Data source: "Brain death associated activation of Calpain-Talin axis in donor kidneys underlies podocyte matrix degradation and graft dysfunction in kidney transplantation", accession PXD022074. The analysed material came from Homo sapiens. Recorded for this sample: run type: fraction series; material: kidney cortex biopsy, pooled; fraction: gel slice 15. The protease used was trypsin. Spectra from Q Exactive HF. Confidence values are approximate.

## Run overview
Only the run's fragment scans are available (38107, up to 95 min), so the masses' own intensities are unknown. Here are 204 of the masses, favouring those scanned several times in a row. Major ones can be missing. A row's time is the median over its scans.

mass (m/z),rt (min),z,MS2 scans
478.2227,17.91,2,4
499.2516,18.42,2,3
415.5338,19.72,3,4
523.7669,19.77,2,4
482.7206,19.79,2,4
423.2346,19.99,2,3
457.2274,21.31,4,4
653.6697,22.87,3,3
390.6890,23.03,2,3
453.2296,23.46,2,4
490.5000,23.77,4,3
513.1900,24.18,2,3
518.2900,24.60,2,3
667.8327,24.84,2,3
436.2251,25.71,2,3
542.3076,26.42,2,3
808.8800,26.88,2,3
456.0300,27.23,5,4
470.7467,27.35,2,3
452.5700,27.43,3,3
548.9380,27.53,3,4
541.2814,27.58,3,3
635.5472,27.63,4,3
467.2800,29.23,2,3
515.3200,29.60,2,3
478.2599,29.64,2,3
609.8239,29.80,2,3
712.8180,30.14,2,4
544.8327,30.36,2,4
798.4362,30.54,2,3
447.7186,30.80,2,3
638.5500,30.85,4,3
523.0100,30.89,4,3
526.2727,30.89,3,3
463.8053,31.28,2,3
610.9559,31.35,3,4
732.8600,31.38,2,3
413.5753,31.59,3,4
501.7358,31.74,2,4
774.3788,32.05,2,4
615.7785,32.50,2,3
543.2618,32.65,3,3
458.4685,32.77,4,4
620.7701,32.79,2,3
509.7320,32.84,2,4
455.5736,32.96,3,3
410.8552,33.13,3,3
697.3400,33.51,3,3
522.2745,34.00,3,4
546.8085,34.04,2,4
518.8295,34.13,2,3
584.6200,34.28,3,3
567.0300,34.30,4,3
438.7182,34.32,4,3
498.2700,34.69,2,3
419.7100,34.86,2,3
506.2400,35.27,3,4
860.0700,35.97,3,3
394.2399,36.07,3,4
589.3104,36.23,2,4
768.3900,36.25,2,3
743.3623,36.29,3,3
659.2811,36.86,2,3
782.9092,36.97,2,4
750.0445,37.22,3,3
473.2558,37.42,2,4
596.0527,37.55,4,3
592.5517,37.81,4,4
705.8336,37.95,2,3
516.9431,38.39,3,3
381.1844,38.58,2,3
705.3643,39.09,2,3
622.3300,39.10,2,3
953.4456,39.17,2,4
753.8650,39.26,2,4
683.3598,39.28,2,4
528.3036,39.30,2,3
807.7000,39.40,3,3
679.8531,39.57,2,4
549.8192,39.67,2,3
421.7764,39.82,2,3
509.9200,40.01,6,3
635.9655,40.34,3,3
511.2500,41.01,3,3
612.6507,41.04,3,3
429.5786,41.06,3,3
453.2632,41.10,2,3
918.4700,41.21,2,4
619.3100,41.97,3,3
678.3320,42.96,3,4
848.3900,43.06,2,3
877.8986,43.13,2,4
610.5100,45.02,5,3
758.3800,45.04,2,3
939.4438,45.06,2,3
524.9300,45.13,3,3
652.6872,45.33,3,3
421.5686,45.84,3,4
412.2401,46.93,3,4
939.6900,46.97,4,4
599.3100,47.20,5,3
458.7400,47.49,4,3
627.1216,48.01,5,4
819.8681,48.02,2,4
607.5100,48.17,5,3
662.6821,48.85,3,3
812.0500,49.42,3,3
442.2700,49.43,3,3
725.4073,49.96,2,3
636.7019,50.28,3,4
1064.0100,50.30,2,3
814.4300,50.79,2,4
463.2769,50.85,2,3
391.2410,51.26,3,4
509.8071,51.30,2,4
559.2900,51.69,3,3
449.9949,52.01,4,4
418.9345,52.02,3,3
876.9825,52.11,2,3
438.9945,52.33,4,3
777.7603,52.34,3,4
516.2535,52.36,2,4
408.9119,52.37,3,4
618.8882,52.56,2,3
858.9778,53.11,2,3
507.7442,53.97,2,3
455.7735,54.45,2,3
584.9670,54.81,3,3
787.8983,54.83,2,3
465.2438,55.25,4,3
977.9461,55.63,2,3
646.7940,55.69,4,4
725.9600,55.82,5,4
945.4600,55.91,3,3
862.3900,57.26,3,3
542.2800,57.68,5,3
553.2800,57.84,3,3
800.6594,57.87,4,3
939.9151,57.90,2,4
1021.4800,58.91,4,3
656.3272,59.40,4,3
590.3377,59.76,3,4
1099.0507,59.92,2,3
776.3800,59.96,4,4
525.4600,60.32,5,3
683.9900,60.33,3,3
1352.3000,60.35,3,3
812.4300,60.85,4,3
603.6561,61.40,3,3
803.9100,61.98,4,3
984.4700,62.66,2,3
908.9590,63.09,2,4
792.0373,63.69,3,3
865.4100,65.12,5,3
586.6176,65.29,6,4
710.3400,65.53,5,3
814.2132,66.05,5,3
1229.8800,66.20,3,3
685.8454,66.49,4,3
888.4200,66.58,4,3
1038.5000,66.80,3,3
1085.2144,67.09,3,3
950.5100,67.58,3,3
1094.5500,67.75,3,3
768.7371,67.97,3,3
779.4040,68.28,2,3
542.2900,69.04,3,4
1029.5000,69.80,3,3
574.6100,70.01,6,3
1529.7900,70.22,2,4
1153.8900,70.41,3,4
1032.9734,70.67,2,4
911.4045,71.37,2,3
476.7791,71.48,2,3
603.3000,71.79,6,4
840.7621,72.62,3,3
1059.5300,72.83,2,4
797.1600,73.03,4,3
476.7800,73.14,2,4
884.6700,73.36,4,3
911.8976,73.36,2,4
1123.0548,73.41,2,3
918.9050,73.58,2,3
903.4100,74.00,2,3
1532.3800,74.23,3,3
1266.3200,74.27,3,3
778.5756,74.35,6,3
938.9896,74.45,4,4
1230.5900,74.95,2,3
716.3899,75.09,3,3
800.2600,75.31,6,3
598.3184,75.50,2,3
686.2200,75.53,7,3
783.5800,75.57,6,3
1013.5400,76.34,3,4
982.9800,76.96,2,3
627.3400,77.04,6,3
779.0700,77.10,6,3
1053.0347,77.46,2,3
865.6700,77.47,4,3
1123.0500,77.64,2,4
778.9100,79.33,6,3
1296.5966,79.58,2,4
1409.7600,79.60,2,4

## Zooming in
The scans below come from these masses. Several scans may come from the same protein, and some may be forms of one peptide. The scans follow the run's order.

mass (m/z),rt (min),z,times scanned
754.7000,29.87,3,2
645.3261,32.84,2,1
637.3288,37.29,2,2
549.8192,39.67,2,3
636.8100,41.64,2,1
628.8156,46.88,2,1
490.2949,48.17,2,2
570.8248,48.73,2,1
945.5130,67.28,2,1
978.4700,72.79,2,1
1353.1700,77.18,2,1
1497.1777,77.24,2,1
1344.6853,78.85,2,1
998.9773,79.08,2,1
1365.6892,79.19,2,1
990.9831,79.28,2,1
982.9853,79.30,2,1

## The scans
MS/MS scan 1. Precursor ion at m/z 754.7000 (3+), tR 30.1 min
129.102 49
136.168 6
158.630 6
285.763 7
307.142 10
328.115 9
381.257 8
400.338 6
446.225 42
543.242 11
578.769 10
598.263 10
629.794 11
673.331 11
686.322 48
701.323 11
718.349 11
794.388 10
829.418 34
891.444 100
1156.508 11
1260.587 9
Fragment annotation: 891.444: y8, 129.102: y1-H2O, 686.322: b12²⁺, 446.225: y8²⁺, 829.418: b7, 543.242: PDDSK internal, 673.331: a6, 701.323: b6, 1156.508: b10, 794.388: y7, 598.263: y5, 578.769: b10²⁺, 307.142: y2, 328.115: PDD internal
First choice: RPMGQMKPDDSKPPVYGAC(+57.02)K
ID confidence: fairly high

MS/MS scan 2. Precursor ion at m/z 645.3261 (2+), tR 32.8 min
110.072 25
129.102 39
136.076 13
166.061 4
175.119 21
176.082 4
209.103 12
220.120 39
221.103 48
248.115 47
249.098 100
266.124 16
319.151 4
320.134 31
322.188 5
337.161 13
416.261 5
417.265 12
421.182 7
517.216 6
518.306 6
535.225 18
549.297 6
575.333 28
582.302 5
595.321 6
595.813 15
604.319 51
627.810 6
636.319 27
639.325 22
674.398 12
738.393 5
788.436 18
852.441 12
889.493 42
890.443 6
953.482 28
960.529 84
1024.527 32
Fragment annotation: 249.098: b2-NH3, 960.529: y9-CH4SO, 248.115: b2-H2O, 889.493: y8-CH4SO, 1024.527: y9, 320.134: b3-NH3, 575.333: y5-CH4SO, 953.482: y8, 636.319: precursor-H2O²⁺, 110.072: imm H, 639.325: y5, 175.119: y1, 535.225: b5-NH3, 788.436: y7-CH4SO, 266.124: b2, 337.161: b3, 852.441: y7, 209.103: HA internal, 674.398: y6-CH4SO, 421.182: b4-NH3, 518.306: y4-CH4SO, 582.302: y4, 322.188: y2, 738.393: y6, 319.151: b3-H2O
First choice: QHATNVGIM(+15.99)FR
ID confidence: high

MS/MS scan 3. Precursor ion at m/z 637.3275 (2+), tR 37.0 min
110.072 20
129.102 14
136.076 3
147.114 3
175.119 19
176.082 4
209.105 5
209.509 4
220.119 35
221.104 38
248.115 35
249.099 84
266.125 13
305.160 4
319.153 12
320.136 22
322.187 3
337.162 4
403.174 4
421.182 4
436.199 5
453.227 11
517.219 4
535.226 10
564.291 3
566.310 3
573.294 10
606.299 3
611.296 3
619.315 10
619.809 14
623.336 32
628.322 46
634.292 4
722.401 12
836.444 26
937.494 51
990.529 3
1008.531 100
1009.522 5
Against scan 2, this peptide measures about 16.00 Da lighter. Recurring here: scan 2's b2, b3, y1 and y2. Moved by the same mass: that scan's y4 to 566.310, y5 to 623.336, y6 to 722.401, y7 to 836.444, y8 to 937.494.
Fragment annotation: 1008.531: y9, 249.099: b2-NH3, 937.494: y8, 628.322: precursor-H2O²⁺, 248.115: b2-H2O, 623.336: y5, 836.444: y7, 320.136: b3-NH3, 110.072: imm H, 175.119: y1, 266.125: b2, 722.401: y6, 319.153: b3-H2O, 453.227: y3, 573.294: y10²⁺, 535.226: b5-NH3, 209.105: HA internal, 436.199: y3-NH3, 305.160: y2-NH3, 337.162: b3, 634.292: b6-NH3, 421.182: b4-NH3, 606.299: y5-NH3, 566.310: y4, 322.187: y2, 990.529: y9-H2O, 564.291: y10-H2O²⁺
First choice: QHATNVGIMFR
ID confidence: high

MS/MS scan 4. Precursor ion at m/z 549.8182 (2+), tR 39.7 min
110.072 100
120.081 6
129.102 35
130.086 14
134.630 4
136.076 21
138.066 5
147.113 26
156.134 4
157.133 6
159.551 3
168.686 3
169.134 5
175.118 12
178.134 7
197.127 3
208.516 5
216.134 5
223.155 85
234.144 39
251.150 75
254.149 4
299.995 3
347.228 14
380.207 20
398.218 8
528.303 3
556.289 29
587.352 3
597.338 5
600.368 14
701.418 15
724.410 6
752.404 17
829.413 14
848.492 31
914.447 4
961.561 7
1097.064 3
Fragment annotation: 110.072: imm H, 223.155: a2, 251.150: b2, 234.144: y2, 129.102: y1-H2O, 848.492: y8, 556.289: b5, 147.113: y1, 380.207: b3-H2O, 752.404: b7, 701.418: y7, 347.228: y3, 130.086: y1-NH3, 600.368: y6, 398.218: b3, 961.561: y9, 724.410: a7, 120.081: imm F, 169.134: PV-CO internal, 216.134: y2-H2O, 254.149: GPV internal, 197.127: PV internal
First choice: HLFTGPVLSK
ID confidence: high

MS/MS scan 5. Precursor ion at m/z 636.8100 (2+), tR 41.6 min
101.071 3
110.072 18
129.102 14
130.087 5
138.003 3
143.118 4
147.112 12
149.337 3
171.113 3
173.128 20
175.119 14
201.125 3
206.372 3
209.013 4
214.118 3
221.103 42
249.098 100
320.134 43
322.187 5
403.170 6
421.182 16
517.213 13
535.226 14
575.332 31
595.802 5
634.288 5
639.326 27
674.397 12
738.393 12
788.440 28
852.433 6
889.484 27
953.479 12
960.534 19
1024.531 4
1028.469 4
Against scan 2, this peptide measures about 17.03 Da lighter. Recurring here: scan 2's y1, y2, y5, y6, y7, y8 and y9. Shifted by that mass: scan 2's b2 to 249.098, b3 to 320.134.
Fragment annotation: 249.098: b2, 320.134: b3, 221.103: a2, 575.332: y5-CH4SO, 788.440: y7-CH4SO, 639.326: y5, 889.484: y8-CH4SO, 110.072: imm H, 421.182: b4, 535.226: b5, 175.119: y1, 517.213: b5-H2O, 953.479: y8, 674.397: y6-CH4SO, 738.393: y6, 403.170: b4-H2O, 852.433: y7, 634.288: b6, 322.187: y2, 143.118: GI-CO internal, 1024.531: y9, 214.118: NV internal, 171.113: GI internal, 101.071: imm Q
First choice: (-17.03)-QHATNVGIM(+15.99)FR
ID confidence: high

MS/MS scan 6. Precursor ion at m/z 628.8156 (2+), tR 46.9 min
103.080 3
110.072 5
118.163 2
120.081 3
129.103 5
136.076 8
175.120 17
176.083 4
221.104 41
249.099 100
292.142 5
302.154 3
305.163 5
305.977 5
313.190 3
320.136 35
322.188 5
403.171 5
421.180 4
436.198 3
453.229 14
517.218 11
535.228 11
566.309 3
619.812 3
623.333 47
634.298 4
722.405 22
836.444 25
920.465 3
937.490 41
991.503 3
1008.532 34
Relative to scan 5, the neutral mass is about 15.99 Da lighter. The peaks in common include scan 5's b2, b3, b4, b5, b6, y1 and y2. Shifted by that mass: that scan's y5 to 623.333, y6 to 722.405, y7 to 836.444, y8 to 937.490, y9 to 1008.532.
Fragment annotation: 249.099: b2, 623.333: y5, 937.490: y8, 221.104: a2, 320.136: b3, 1008.532: y9, 836.444: y7, 722.405: y6, 175.120: y1, 453.229: y3, 535.228: b5, 517.218: b5-H2O, 292.142: a3, 110.072: imm H, 403.171: b4-H2O, 322.188: y2, 305.163: y2-NH3, 421.180: b4, 634.298: b6, 991.503: y9-NH3, 619.812: precursor-H2O²⁺, 920.465: y8-NH3, 566.309: y4, 436.198: y3-NH3, 120.081: imm F, 302.154: GIM internal
First choice: (-17.03)-QHATNVGIMFR
ID confidence: high

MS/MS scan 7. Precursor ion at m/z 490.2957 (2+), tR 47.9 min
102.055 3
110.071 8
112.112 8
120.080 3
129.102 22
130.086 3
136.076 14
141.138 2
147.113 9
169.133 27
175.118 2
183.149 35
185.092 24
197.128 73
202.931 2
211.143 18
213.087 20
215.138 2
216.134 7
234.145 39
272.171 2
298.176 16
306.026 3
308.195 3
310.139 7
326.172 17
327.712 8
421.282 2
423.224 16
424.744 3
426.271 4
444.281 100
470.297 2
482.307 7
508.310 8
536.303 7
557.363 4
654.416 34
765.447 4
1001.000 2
Fragment annotation: 444.281: y4, 197.128: b2, 234.145: y2, 183.149: PI-CO internal, 654.416: y6, 169.133: a2, 129.102: y1-H2O, 211.143: PI internal, 326.172: b3, 298.176: a3, 423.224: b4, 147.113: y1, 327.712: y6²⁺, 112.112: a1, 508.310: a5, 536.303: b5, 216.134: y2-H2O, 557.363: y5, 426.271: y4-H2O, 765.447: y7-H2O, 308.195: PIP internal, 102.055: imm E, 130.086: y1-NH3, 421.282: PIPI internal
First choice: (+26.02)-LGEPIPISK
ID confidence: fairly high

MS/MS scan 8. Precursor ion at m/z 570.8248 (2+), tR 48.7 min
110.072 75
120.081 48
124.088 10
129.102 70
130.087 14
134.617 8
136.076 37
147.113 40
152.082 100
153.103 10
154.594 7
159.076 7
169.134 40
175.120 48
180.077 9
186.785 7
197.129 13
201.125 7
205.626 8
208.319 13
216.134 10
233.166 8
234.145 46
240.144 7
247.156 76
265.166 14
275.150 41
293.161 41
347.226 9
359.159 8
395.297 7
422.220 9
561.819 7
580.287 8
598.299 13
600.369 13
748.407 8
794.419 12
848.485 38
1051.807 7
Compared with scan 4, the neutral mass is about 42.01 Da heavier. Recurring here: scan 4's y1, y2, y3, y6 and y8. Shifted by that mass: that scan's b2 to 293.161, b5 to 598.299, b7 to 794.419.
Fragment annotation: 152.082: a1, 110.072: imm H, 129.102: y1-H2O, 120.081: imm F, 234.145: y2, 275.150: b2-H2O, 293.161: b2, 147.113: y1, 169.134: PV-CO internal, 848.485: y8, 265.166: a2, 130.087: y1-NH3, 600.369: y6, 598.299: b5, 197.129: PV internal, 794.419: b7, 216.134: y2-H2O, 347.226: y3, 422.220: b3-H2O, 180.077: b1, 580.287: b5-H2O, 561.819: precursor-H2O²⁺, 159.076: TG internal, 201.125: LS internal
First choice: (+42.01)-HLFTGPVLSK
ID confidence: medium

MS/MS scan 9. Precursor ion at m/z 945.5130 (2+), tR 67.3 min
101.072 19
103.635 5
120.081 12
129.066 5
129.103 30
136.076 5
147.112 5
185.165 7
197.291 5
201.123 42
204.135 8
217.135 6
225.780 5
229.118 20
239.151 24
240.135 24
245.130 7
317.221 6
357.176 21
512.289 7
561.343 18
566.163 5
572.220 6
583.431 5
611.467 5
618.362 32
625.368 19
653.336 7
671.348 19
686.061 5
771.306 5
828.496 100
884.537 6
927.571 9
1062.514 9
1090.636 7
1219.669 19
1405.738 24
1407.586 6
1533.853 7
Fragment annotation: 828.496: y8, 201.123: a2, 618.362: y6, 129.103: y1-H2O, 1405.738: y12, 357.176: b3, 229.118: b2, 625.368: PLGPFL internal, 101.072: imm Q, 671.348: b5, 1219.669: y11, 561.343: y5, 120.081: imm F, 927.571: y9, 1062.514: b8, 204.135: y2, 653.336: b5-H2O, 1090.636: y10, 512.289: PLGPF internal, 245.130: PF internal, 1533.853: y13, 317.221: y3, 217.135: PF-CO internal, 136.076: imm Y, 147.112: y1
First choice: DIQKWEYVPLGPFLGK
ID confidence: high

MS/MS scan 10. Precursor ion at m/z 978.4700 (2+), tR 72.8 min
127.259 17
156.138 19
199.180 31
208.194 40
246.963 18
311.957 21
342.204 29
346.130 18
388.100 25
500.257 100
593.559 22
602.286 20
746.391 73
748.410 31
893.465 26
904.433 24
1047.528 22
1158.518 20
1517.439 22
Fragment annotation: 500.257: y5, 746.391: y7, 199.180: a2, 342.204: b3, 893.465: y8, 602.286: b5
First choice: LLDMELEM(+15.99)AFFVGPGNR via the M+1 peak
ID confidence: fairly high

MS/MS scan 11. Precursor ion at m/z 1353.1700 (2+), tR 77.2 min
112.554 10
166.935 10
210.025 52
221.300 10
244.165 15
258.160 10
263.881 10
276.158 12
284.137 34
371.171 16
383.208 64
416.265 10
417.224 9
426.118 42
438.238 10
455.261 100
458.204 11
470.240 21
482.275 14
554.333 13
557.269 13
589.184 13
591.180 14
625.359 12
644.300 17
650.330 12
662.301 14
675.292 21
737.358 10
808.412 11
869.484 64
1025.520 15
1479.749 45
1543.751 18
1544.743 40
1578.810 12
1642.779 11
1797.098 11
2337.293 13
Fragment annotation: 455.261: y4, 383.208: PWV internal, 869.484: y8, 1544.743: y14 isotope, 470.240: VSPW internal, 1543.751: y14, 371.171: SPW internal, 244.165: y2, 662.301: b7-H2O, 482.275: PWVV internal, 554.333: y5, 625.359: y6, 438.238: y4-NH3
First choice: SFGTTVSPWVVPMDALM(+15.99)PFAVPNPK via the M+1 peak
ID confidence: low
Other possibilities: SFGTTVSPWVVPM(+15.99)DALMPFAVPNPK via the M+1 peak (very low)

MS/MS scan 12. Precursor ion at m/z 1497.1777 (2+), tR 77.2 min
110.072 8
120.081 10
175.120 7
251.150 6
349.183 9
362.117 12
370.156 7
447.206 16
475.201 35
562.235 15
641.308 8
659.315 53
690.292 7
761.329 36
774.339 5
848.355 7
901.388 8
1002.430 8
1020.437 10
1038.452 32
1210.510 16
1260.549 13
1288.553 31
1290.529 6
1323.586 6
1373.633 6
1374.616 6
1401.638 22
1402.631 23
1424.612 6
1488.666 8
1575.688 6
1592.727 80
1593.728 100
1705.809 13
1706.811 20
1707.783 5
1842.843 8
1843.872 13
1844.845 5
Fragment annotation: 1593.728: y14 isotope, 1592.727: y14, 659.315: y5, 761.329: b7, 475.201: b4, 1038.452: y8, 1288.553: b12, 1402.631: b13 isotope, 1401.638: b13, 1706.811: y15 isotope, 1210.510: y10, 447.206: a4, 562.235: b5, 1260.549: a12, 1705.809: y15, 362.117: b3, 120.081: imm F, 1020.437: b10, 349.183: y3, 901.388: b9-H2O, 1002.430: b10-H2O, 110.072: imm H, 1842.843: y16, 1488.666: precursor-NH3²⁺, 641.308: y5-H2O, 690.292: b6, 848.355: b8, 175.120: y1, 370.156: TMH internal, 1323.586: y11, 1424.612: y12, 1373.633: a13, 1575.688: y14-NH3, 251.150: HL internal, 774.339: y6
First choice: C(+39.99)AFISQASATMHLPATIGDYTDFYSSR
ID confidence: medium

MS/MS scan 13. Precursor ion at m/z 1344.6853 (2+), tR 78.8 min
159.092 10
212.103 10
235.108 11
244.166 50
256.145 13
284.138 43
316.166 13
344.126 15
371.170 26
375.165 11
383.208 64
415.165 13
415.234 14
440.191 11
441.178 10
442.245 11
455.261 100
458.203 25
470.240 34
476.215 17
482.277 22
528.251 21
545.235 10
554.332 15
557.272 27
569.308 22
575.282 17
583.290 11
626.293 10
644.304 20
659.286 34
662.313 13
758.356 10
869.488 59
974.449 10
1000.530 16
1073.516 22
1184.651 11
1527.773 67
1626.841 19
Fragment annotation: 455.261: y4, 1527.773: y14, 383.208: PWV internal, 869.488: y8, 244.166: y2, 284.138: PW internal, 470.240: VSPW internal, 659.286: PMDALM internal, 371.170: SPW internal, 482.277: PWVV internal, 528.251: PMDAL internal, 1626.841: y15, 575.282: b6-H2O, 476.215: b5-H2O, 1000.530: y9, 344.126: PMD internal, 554.332: y5, 415.234: PFAV internal, 256.145: PW-CO internal, 662.313: b7-H2O, 415.165: PMDA internal, 316.166: PFA internal, 1184.651: y11, 375.165: b4-H2O, 235.108: b2, 159.092: imm W, 212.103: PN internal
First choice: SFGTTVSPWVVPMDALMPFAVPNPK
ID confidence: fairly high

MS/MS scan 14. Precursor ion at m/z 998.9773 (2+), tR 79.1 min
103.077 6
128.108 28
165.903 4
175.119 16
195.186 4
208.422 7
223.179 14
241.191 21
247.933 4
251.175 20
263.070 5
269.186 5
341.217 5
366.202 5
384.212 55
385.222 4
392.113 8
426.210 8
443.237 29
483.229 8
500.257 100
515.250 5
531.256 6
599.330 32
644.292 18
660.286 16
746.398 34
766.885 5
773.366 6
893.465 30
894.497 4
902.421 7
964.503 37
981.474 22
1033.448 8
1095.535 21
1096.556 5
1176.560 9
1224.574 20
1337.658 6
Fragment annotation: 500.257: y5, 384.212: b3, 964.503: y9, 746.398: y7, 599.330: y6, 893.465: y8, 443.237: y4, 128.108: a1, 1095.535: y10, 241.191: a2, 251.175: b2-H2O, 1224.574: y11, 660.286: b5, 175.119: y1, 392.113: DM(+15.99)E internal, 483.229: y5-NH3, 1033.448: b8, 426.210: y4-NH3, 902.421: b7, 773.366: b6, 531.256: b4, 1337.658: y12, 269.186: b2, 263.070: DM(+15.99) internal, 366.202: b3-H2O
First choice: (+42.01)-LLDM(+15.99)ELEMAFFVGPGNR
ID confidence: fairly high

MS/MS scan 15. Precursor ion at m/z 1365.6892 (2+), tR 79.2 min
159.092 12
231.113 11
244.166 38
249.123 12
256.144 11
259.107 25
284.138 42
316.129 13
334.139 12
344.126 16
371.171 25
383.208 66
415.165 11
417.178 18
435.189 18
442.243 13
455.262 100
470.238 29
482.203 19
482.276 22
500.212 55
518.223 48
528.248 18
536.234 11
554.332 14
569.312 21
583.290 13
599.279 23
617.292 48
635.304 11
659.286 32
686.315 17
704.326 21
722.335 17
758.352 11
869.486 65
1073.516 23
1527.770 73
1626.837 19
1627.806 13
Fragment annotation: 455.262: y4, 1527.770: y14, 383.208: PWV internal, 869.486: y8, 518.223: b5-H2O, 617.292: b6-H2O, 284.138: PW internal, 244.166: y2, 659.286: PMDALM internal, 470.238: VSPW internal, 259.107: b2-H2O, 371.171: SPW internal, 482.276: PWVV internal, 704.326: b7-H2O, 1626.837: y15, 435.189: b4, 417.178: b4-H2O, 528.248: PMDAL internal, 722.335: b7, 344.126: PMD internal, 554.332: y5, 316.129: b3-H2O, 334.139: b3, 159.092: imm W, 249.123: a2, 635.304: b6, 256.144: PW-CO internal, 415.165: PMDA internal, 536.234: b5
First choice: (+42.01)-SFGTTVSPWVVPMDALMPFAVPNPK
ID confidence: low

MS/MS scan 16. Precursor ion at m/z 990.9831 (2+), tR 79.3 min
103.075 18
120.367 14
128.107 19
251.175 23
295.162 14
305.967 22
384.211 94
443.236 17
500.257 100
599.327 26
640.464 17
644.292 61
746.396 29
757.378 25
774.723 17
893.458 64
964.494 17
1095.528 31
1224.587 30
Relative to scan 14, the neutral mass is about 15.99 Da lighter. The peaks in common include scan 14's y4, y5, y6, y7, y8, y9, y10 and y11. Moved by the same mass: scan 14's b5 to 644.292, b6 to 757.378.
Fragment annotation: 500.257: y5, 384.211: b3, 893.458: y8, 644.292: b5, 1095.528: y10, 1224.587: y11, 746.396: y7, 599.327: y6, 757.378: b6, 251.175: b2-H2O, 128.107: a1, 964.494: y9, 443.236: y4
First choice: (+42.01)-LLDMELEMAFFVGPGNR
ID confidence: fairly high

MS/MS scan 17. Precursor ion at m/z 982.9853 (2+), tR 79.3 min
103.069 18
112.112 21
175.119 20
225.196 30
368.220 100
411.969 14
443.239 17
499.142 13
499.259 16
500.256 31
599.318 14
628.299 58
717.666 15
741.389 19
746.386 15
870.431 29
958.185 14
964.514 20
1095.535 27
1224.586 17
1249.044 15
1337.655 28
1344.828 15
Against scan 16, the neutral mass is about 16.00 Da lighter. Recurring here: scan 16's y4, y5, y6, y7, y9, y10 and y11. Moved by the same mass: that scan's b3 to 368.220, b5 to 628.299, b6 to 741.389.
Fragment annotation: 368.220: b3, 628.299: b5, 500.256: y5, 225.196: a2, 870.431: b7, 1337.655: y12, 1095.535: y10, 112.112: a1, 175.119: y1, 964.514: y9, 741.389: b6, 1224.586: y11, 443.239: y4, 499.259: b4, 746.386: y7, 599.318: y6
First choice: (+26.02)-LLDMELEMAFFVGPGNR
ID confidence: fairly high

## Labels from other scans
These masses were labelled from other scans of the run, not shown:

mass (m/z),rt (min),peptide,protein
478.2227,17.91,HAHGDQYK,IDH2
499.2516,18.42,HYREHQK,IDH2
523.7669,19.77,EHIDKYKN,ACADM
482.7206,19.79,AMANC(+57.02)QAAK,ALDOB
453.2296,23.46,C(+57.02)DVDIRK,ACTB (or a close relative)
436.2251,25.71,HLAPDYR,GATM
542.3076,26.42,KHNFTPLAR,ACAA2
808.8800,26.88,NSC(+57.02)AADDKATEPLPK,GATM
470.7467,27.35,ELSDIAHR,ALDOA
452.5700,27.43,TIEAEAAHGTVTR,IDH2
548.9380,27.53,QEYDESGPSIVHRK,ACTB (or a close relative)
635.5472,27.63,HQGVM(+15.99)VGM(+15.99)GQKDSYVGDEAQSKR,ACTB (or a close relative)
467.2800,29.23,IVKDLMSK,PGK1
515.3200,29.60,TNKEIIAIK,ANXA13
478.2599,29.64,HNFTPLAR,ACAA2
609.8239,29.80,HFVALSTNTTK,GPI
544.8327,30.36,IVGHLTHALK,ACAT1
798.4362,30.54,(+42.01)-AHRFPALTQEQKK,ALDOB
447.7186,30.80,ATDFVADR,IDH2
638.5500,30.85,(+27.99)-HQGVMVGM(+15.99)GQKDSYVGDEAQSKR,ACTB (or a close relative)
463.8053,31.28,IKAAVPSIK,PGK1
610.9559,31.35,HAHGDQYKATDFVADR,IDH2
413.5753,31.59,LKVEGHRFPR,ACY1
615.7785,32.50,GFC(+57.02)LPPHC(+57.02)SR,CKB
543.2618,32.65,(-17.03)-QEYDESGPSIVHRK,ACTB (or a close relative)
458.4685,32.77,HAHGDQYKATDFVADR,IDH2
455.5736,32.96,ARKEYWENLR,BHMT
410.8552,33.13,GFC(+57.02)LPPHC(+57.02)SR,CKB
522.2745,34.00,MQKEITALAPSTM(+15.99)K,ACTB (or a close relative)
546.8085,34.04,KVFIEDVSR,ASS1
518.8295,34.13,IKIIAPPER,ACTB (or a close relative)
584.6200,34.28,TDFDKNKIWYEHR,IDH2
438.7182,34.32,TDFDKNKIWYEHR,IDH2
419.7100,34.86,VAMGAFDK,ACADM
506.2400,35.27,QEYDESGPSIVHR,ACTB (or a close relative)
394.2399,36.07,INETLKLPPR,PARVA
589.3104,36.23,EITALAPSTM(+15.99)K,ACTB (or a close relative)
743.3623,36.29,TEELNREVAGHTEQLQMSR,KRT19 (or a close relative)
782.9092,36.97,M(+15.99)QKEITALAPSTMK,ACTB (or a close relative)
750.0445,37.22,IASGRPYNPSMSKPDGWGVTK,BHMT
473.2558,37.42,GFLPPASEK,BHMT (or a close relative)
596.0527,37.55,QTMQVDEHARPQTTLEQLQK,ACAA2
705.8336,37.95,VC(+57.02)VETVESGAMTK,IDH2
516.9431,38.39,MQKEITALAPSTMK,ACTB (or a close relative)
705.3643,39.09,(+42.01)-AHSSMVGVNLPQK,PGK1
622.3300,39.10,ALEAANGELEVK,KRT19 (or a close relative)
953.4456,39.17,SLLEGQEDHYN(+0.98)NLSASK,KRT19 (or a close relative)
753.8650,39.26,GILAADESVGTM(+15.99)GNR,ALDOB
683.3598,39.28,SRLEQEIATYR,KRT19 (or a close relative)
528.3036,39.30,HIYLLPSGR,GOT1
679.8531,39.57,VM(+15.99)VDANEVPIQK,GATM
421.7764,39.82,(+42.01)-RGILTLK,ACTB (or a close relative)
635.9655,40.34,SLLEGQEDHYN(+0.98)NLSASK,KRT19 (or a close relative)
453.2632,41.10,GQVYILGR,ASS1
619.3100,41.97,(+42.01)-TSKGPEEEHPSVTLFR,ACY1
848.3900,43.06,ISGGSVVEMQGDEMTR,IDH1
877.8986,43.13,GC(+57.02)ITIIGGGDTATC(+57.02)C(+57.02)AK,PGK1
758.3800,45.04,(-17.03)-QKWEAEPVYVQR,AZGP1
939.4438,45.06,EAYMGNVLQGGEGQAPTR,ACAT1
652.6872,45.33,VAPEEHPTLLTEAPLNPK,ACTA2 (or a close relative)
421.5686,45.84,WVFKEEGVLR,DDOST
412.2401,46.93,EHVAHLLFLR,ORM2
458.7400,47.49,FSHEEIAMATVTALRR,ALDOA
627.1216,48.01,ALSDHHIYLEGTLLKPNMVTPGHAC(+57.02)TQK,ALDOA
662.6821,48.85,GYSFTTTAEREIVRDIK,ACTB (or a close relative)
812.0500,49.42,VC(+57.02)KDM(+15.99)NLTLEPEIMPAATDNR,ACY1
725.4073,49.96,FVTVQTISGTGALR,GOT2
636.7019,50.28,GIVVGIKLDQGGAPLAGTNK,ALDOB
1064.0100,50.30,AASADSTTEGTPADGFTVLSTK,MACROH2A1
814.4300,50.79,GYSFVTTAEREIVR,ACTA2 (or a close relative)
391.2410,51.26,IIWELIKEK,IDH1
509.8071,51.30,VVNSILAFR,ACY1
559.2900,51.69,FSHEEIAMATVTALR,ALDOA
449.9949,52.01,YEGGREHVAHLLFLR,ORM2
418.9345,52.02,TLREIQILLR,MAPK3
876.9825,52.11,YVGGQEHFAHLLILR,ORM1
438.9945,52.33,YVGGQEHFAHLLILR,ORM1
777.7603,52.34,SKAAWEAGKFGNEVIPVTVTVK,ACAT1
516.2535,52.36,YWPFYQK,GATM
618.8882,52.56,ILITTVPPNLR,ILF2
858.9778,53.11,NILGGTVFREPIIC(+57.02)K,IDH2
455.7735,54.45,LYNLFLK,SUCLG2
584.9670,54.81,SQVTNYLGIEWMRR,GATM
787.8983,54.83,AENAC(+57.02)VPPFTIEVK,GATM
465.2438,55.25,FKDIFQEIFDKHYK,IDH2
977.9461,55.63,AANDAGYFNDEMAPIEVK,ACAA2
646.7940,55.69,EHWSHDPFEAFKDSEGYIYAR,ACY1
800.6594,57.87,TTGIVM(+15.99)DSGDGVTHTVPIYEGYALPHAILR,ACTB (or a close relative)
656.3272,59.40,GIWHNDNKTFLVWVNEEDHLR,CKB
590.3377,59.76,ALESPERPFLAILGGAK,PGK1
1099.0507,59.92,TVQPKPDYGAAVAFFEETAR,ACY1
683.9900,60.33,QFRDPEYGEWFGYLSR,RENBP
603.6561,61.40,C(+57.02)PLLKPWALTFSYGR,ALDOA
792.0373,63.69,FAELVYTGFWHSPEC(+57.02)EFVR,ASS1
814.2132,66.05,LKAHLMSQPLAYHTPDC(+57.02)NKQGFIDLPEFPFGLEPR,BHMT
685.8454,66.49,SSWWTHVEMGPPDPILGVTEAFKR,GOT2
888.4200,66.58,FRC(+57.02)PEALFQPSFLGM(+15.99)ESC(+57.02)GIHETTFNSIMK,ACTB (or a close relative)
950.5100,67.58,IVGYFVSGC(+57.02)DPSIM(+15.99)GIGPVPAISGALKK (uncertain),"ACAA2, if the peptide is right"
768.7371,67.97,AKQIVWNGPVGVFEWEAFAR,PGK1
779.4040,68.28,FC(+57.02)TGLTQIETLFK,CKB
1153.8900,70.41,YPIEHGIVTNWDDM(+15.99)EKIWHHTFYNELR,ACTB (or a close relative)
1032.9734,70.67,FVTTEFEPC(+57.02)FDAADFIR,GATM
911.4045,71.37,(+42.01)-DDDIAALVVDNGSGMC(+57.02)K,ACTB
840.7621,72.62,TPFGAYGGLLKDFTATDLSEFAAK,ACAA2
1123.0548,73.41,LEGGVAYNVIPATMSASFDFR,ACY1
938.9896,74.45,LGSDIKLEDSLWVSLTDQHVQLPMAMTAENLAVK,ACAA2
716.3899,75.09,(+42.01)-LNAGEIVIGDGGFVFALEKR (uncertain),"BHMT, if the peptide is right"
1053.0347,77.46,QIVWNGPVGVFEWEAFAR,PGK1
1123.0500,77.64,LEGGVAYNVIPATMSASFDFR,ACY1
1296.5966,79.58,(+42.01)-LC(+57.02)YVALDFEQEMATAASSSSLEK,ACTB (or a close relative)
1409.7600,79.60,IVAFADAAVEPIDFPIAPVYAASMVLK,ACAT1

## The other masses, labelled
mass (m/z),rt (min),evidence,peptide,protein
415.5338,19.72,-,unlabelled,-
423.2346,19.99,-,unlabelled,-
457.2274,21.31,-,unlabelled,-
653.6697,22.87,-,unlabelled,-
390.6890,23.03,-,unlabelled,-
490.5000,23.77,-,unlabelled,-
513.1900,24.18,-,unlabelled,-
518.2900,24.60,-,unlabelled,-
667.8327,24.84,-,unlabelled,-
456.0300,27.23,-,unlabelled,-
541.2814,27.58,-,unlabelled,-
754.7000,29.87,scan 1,RPMGQMKPDDSKPPVYGAC(+57.02)K,FAH
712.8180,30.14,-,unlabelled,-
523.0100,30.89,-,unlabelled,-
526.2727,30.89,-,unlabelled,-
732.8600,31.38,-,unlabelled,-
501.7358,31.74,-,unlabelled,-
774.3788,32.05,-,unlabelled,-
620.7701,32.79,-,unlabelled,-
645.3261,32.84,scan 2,QHATNVGIM(+15.99)FR,FAH
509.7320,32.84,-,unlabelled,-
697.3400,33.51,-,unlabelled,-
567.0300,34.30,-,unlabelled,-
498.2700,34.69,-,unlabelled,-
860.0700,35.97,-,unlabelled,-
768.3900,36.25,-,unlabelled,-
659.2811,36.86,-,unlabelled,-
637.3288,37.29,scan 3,QHATNVGIMFR,FAH
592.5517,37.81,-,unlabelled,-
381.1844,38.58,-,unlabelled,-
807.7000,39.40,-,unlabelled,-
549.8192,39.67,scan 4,HLFTGPVLSK,FAH
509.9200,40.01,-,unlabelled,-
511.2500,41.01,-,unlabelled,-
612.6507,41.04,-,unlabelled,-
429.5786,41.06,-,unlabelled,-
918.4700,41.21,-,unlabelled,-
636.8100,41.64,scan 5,(-17.03)-QHATNVGIM(+15.99)FR,FAH
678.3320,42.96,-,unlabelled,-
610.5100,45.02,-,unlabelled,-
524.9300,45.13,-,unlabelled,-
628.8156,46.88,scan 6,(-17.03)-QHATNVGIMFR,FAH
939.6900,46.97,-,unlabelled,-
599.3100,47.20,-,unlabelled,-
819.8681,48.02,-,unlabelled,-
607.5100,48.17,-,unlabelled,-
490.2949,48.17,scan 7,(+26.02)-LGEPIPISK,FAH
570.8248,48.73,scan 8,(+42.01)-HLFTGPVLSK (uncertain),"FAH, if the peptide is right"
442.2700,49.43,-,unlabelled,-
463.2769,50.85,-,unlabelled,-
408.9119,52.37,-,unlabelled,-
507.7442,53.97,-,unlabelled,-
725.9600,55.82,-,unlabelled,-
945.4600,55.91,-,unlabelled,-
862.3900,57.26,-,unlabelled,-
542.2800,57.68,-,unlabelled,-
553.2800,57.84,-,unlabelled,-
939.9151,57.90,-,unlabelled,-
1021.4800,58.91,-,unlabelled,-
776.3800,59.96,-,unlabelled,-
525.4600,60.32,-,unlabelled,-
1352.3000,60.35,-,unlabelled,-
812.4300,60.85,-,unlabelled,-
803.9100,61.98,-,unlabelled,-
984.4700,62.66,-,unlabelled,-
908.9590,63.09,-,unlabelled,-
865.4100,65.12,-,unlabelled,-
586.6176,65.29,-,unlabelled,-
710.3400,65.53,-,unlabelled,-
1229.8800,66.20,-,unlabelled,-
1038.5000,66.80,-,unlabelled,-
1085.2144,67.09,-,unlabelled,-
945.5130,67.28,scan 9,DIQKWEYVPLGPFLGK,FAH
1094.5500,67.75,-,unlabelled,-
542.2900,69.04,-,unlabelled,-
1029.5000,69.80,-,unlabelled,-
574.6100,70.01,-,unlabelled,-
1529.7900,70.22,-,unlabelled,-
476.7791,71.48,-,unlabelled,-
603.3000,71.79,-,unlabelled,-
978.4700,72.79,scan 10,LLDMELEM(+15.99)AFFVGPGNR via the M+1 peak,FAH
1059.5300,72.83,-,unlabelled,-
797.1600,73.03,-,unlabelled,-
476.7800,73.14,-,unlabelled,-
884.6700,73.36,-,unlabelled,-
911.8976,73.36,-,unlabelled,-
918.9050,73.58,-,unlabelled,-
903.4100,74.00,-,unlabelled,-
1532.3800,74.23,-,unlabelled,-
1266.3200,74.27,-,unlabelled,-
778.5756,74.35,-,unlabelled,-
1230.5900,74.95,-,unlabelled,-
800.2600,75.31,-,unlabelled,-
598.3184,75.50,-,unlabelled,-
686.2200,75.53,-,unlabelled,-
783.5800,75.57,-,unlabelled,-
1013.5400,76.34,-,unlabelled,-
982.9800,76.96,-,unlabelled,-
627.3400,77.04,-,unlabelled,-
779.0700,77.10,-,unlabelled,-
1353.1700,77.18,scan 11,SFGTTVSPWVVPMDALM(+15.99)PFAVPNPK via the M+1 peak (site uncertain),FAH
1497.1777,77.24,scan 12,C(+39.99)AFISQASATMHLPATIGDYTDFYSSR (uncertain),"FAH, if the peptide is right"
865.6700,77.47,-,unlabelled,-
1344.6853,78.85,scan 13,SFGTTVSPWVVPMDALMPFAVPNPK,FAH
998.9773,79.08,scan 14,(+42.01)-LLDM(+15.99)ELEMAFFVGPGNR,FAH
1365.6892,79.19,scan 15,(+42.01)-SFGTTVSPWVVPMDALMPFAVPNPK (only a guess),"FAH, if the peptide is right"
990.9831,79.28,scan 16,(+42.01)-LLDMELEMAFFVGPGNR,FAH
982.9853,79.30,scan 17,(+26.02)-LLDMELEMAFFVGPGNR,FAH
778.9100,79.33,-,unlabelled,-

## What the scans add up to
- Scans 1, 2, 3, 4, 5, 6, 7, 9, 10, 11, 13, 14, 16 and 17: 7 peptides of Fumarylacetoacetase (FAH, P16930). These scans cover residues 48-57, 132-142, 175-220 and 238-278 of its 419 residues. Scans 8, 12 and 15 may belong here too.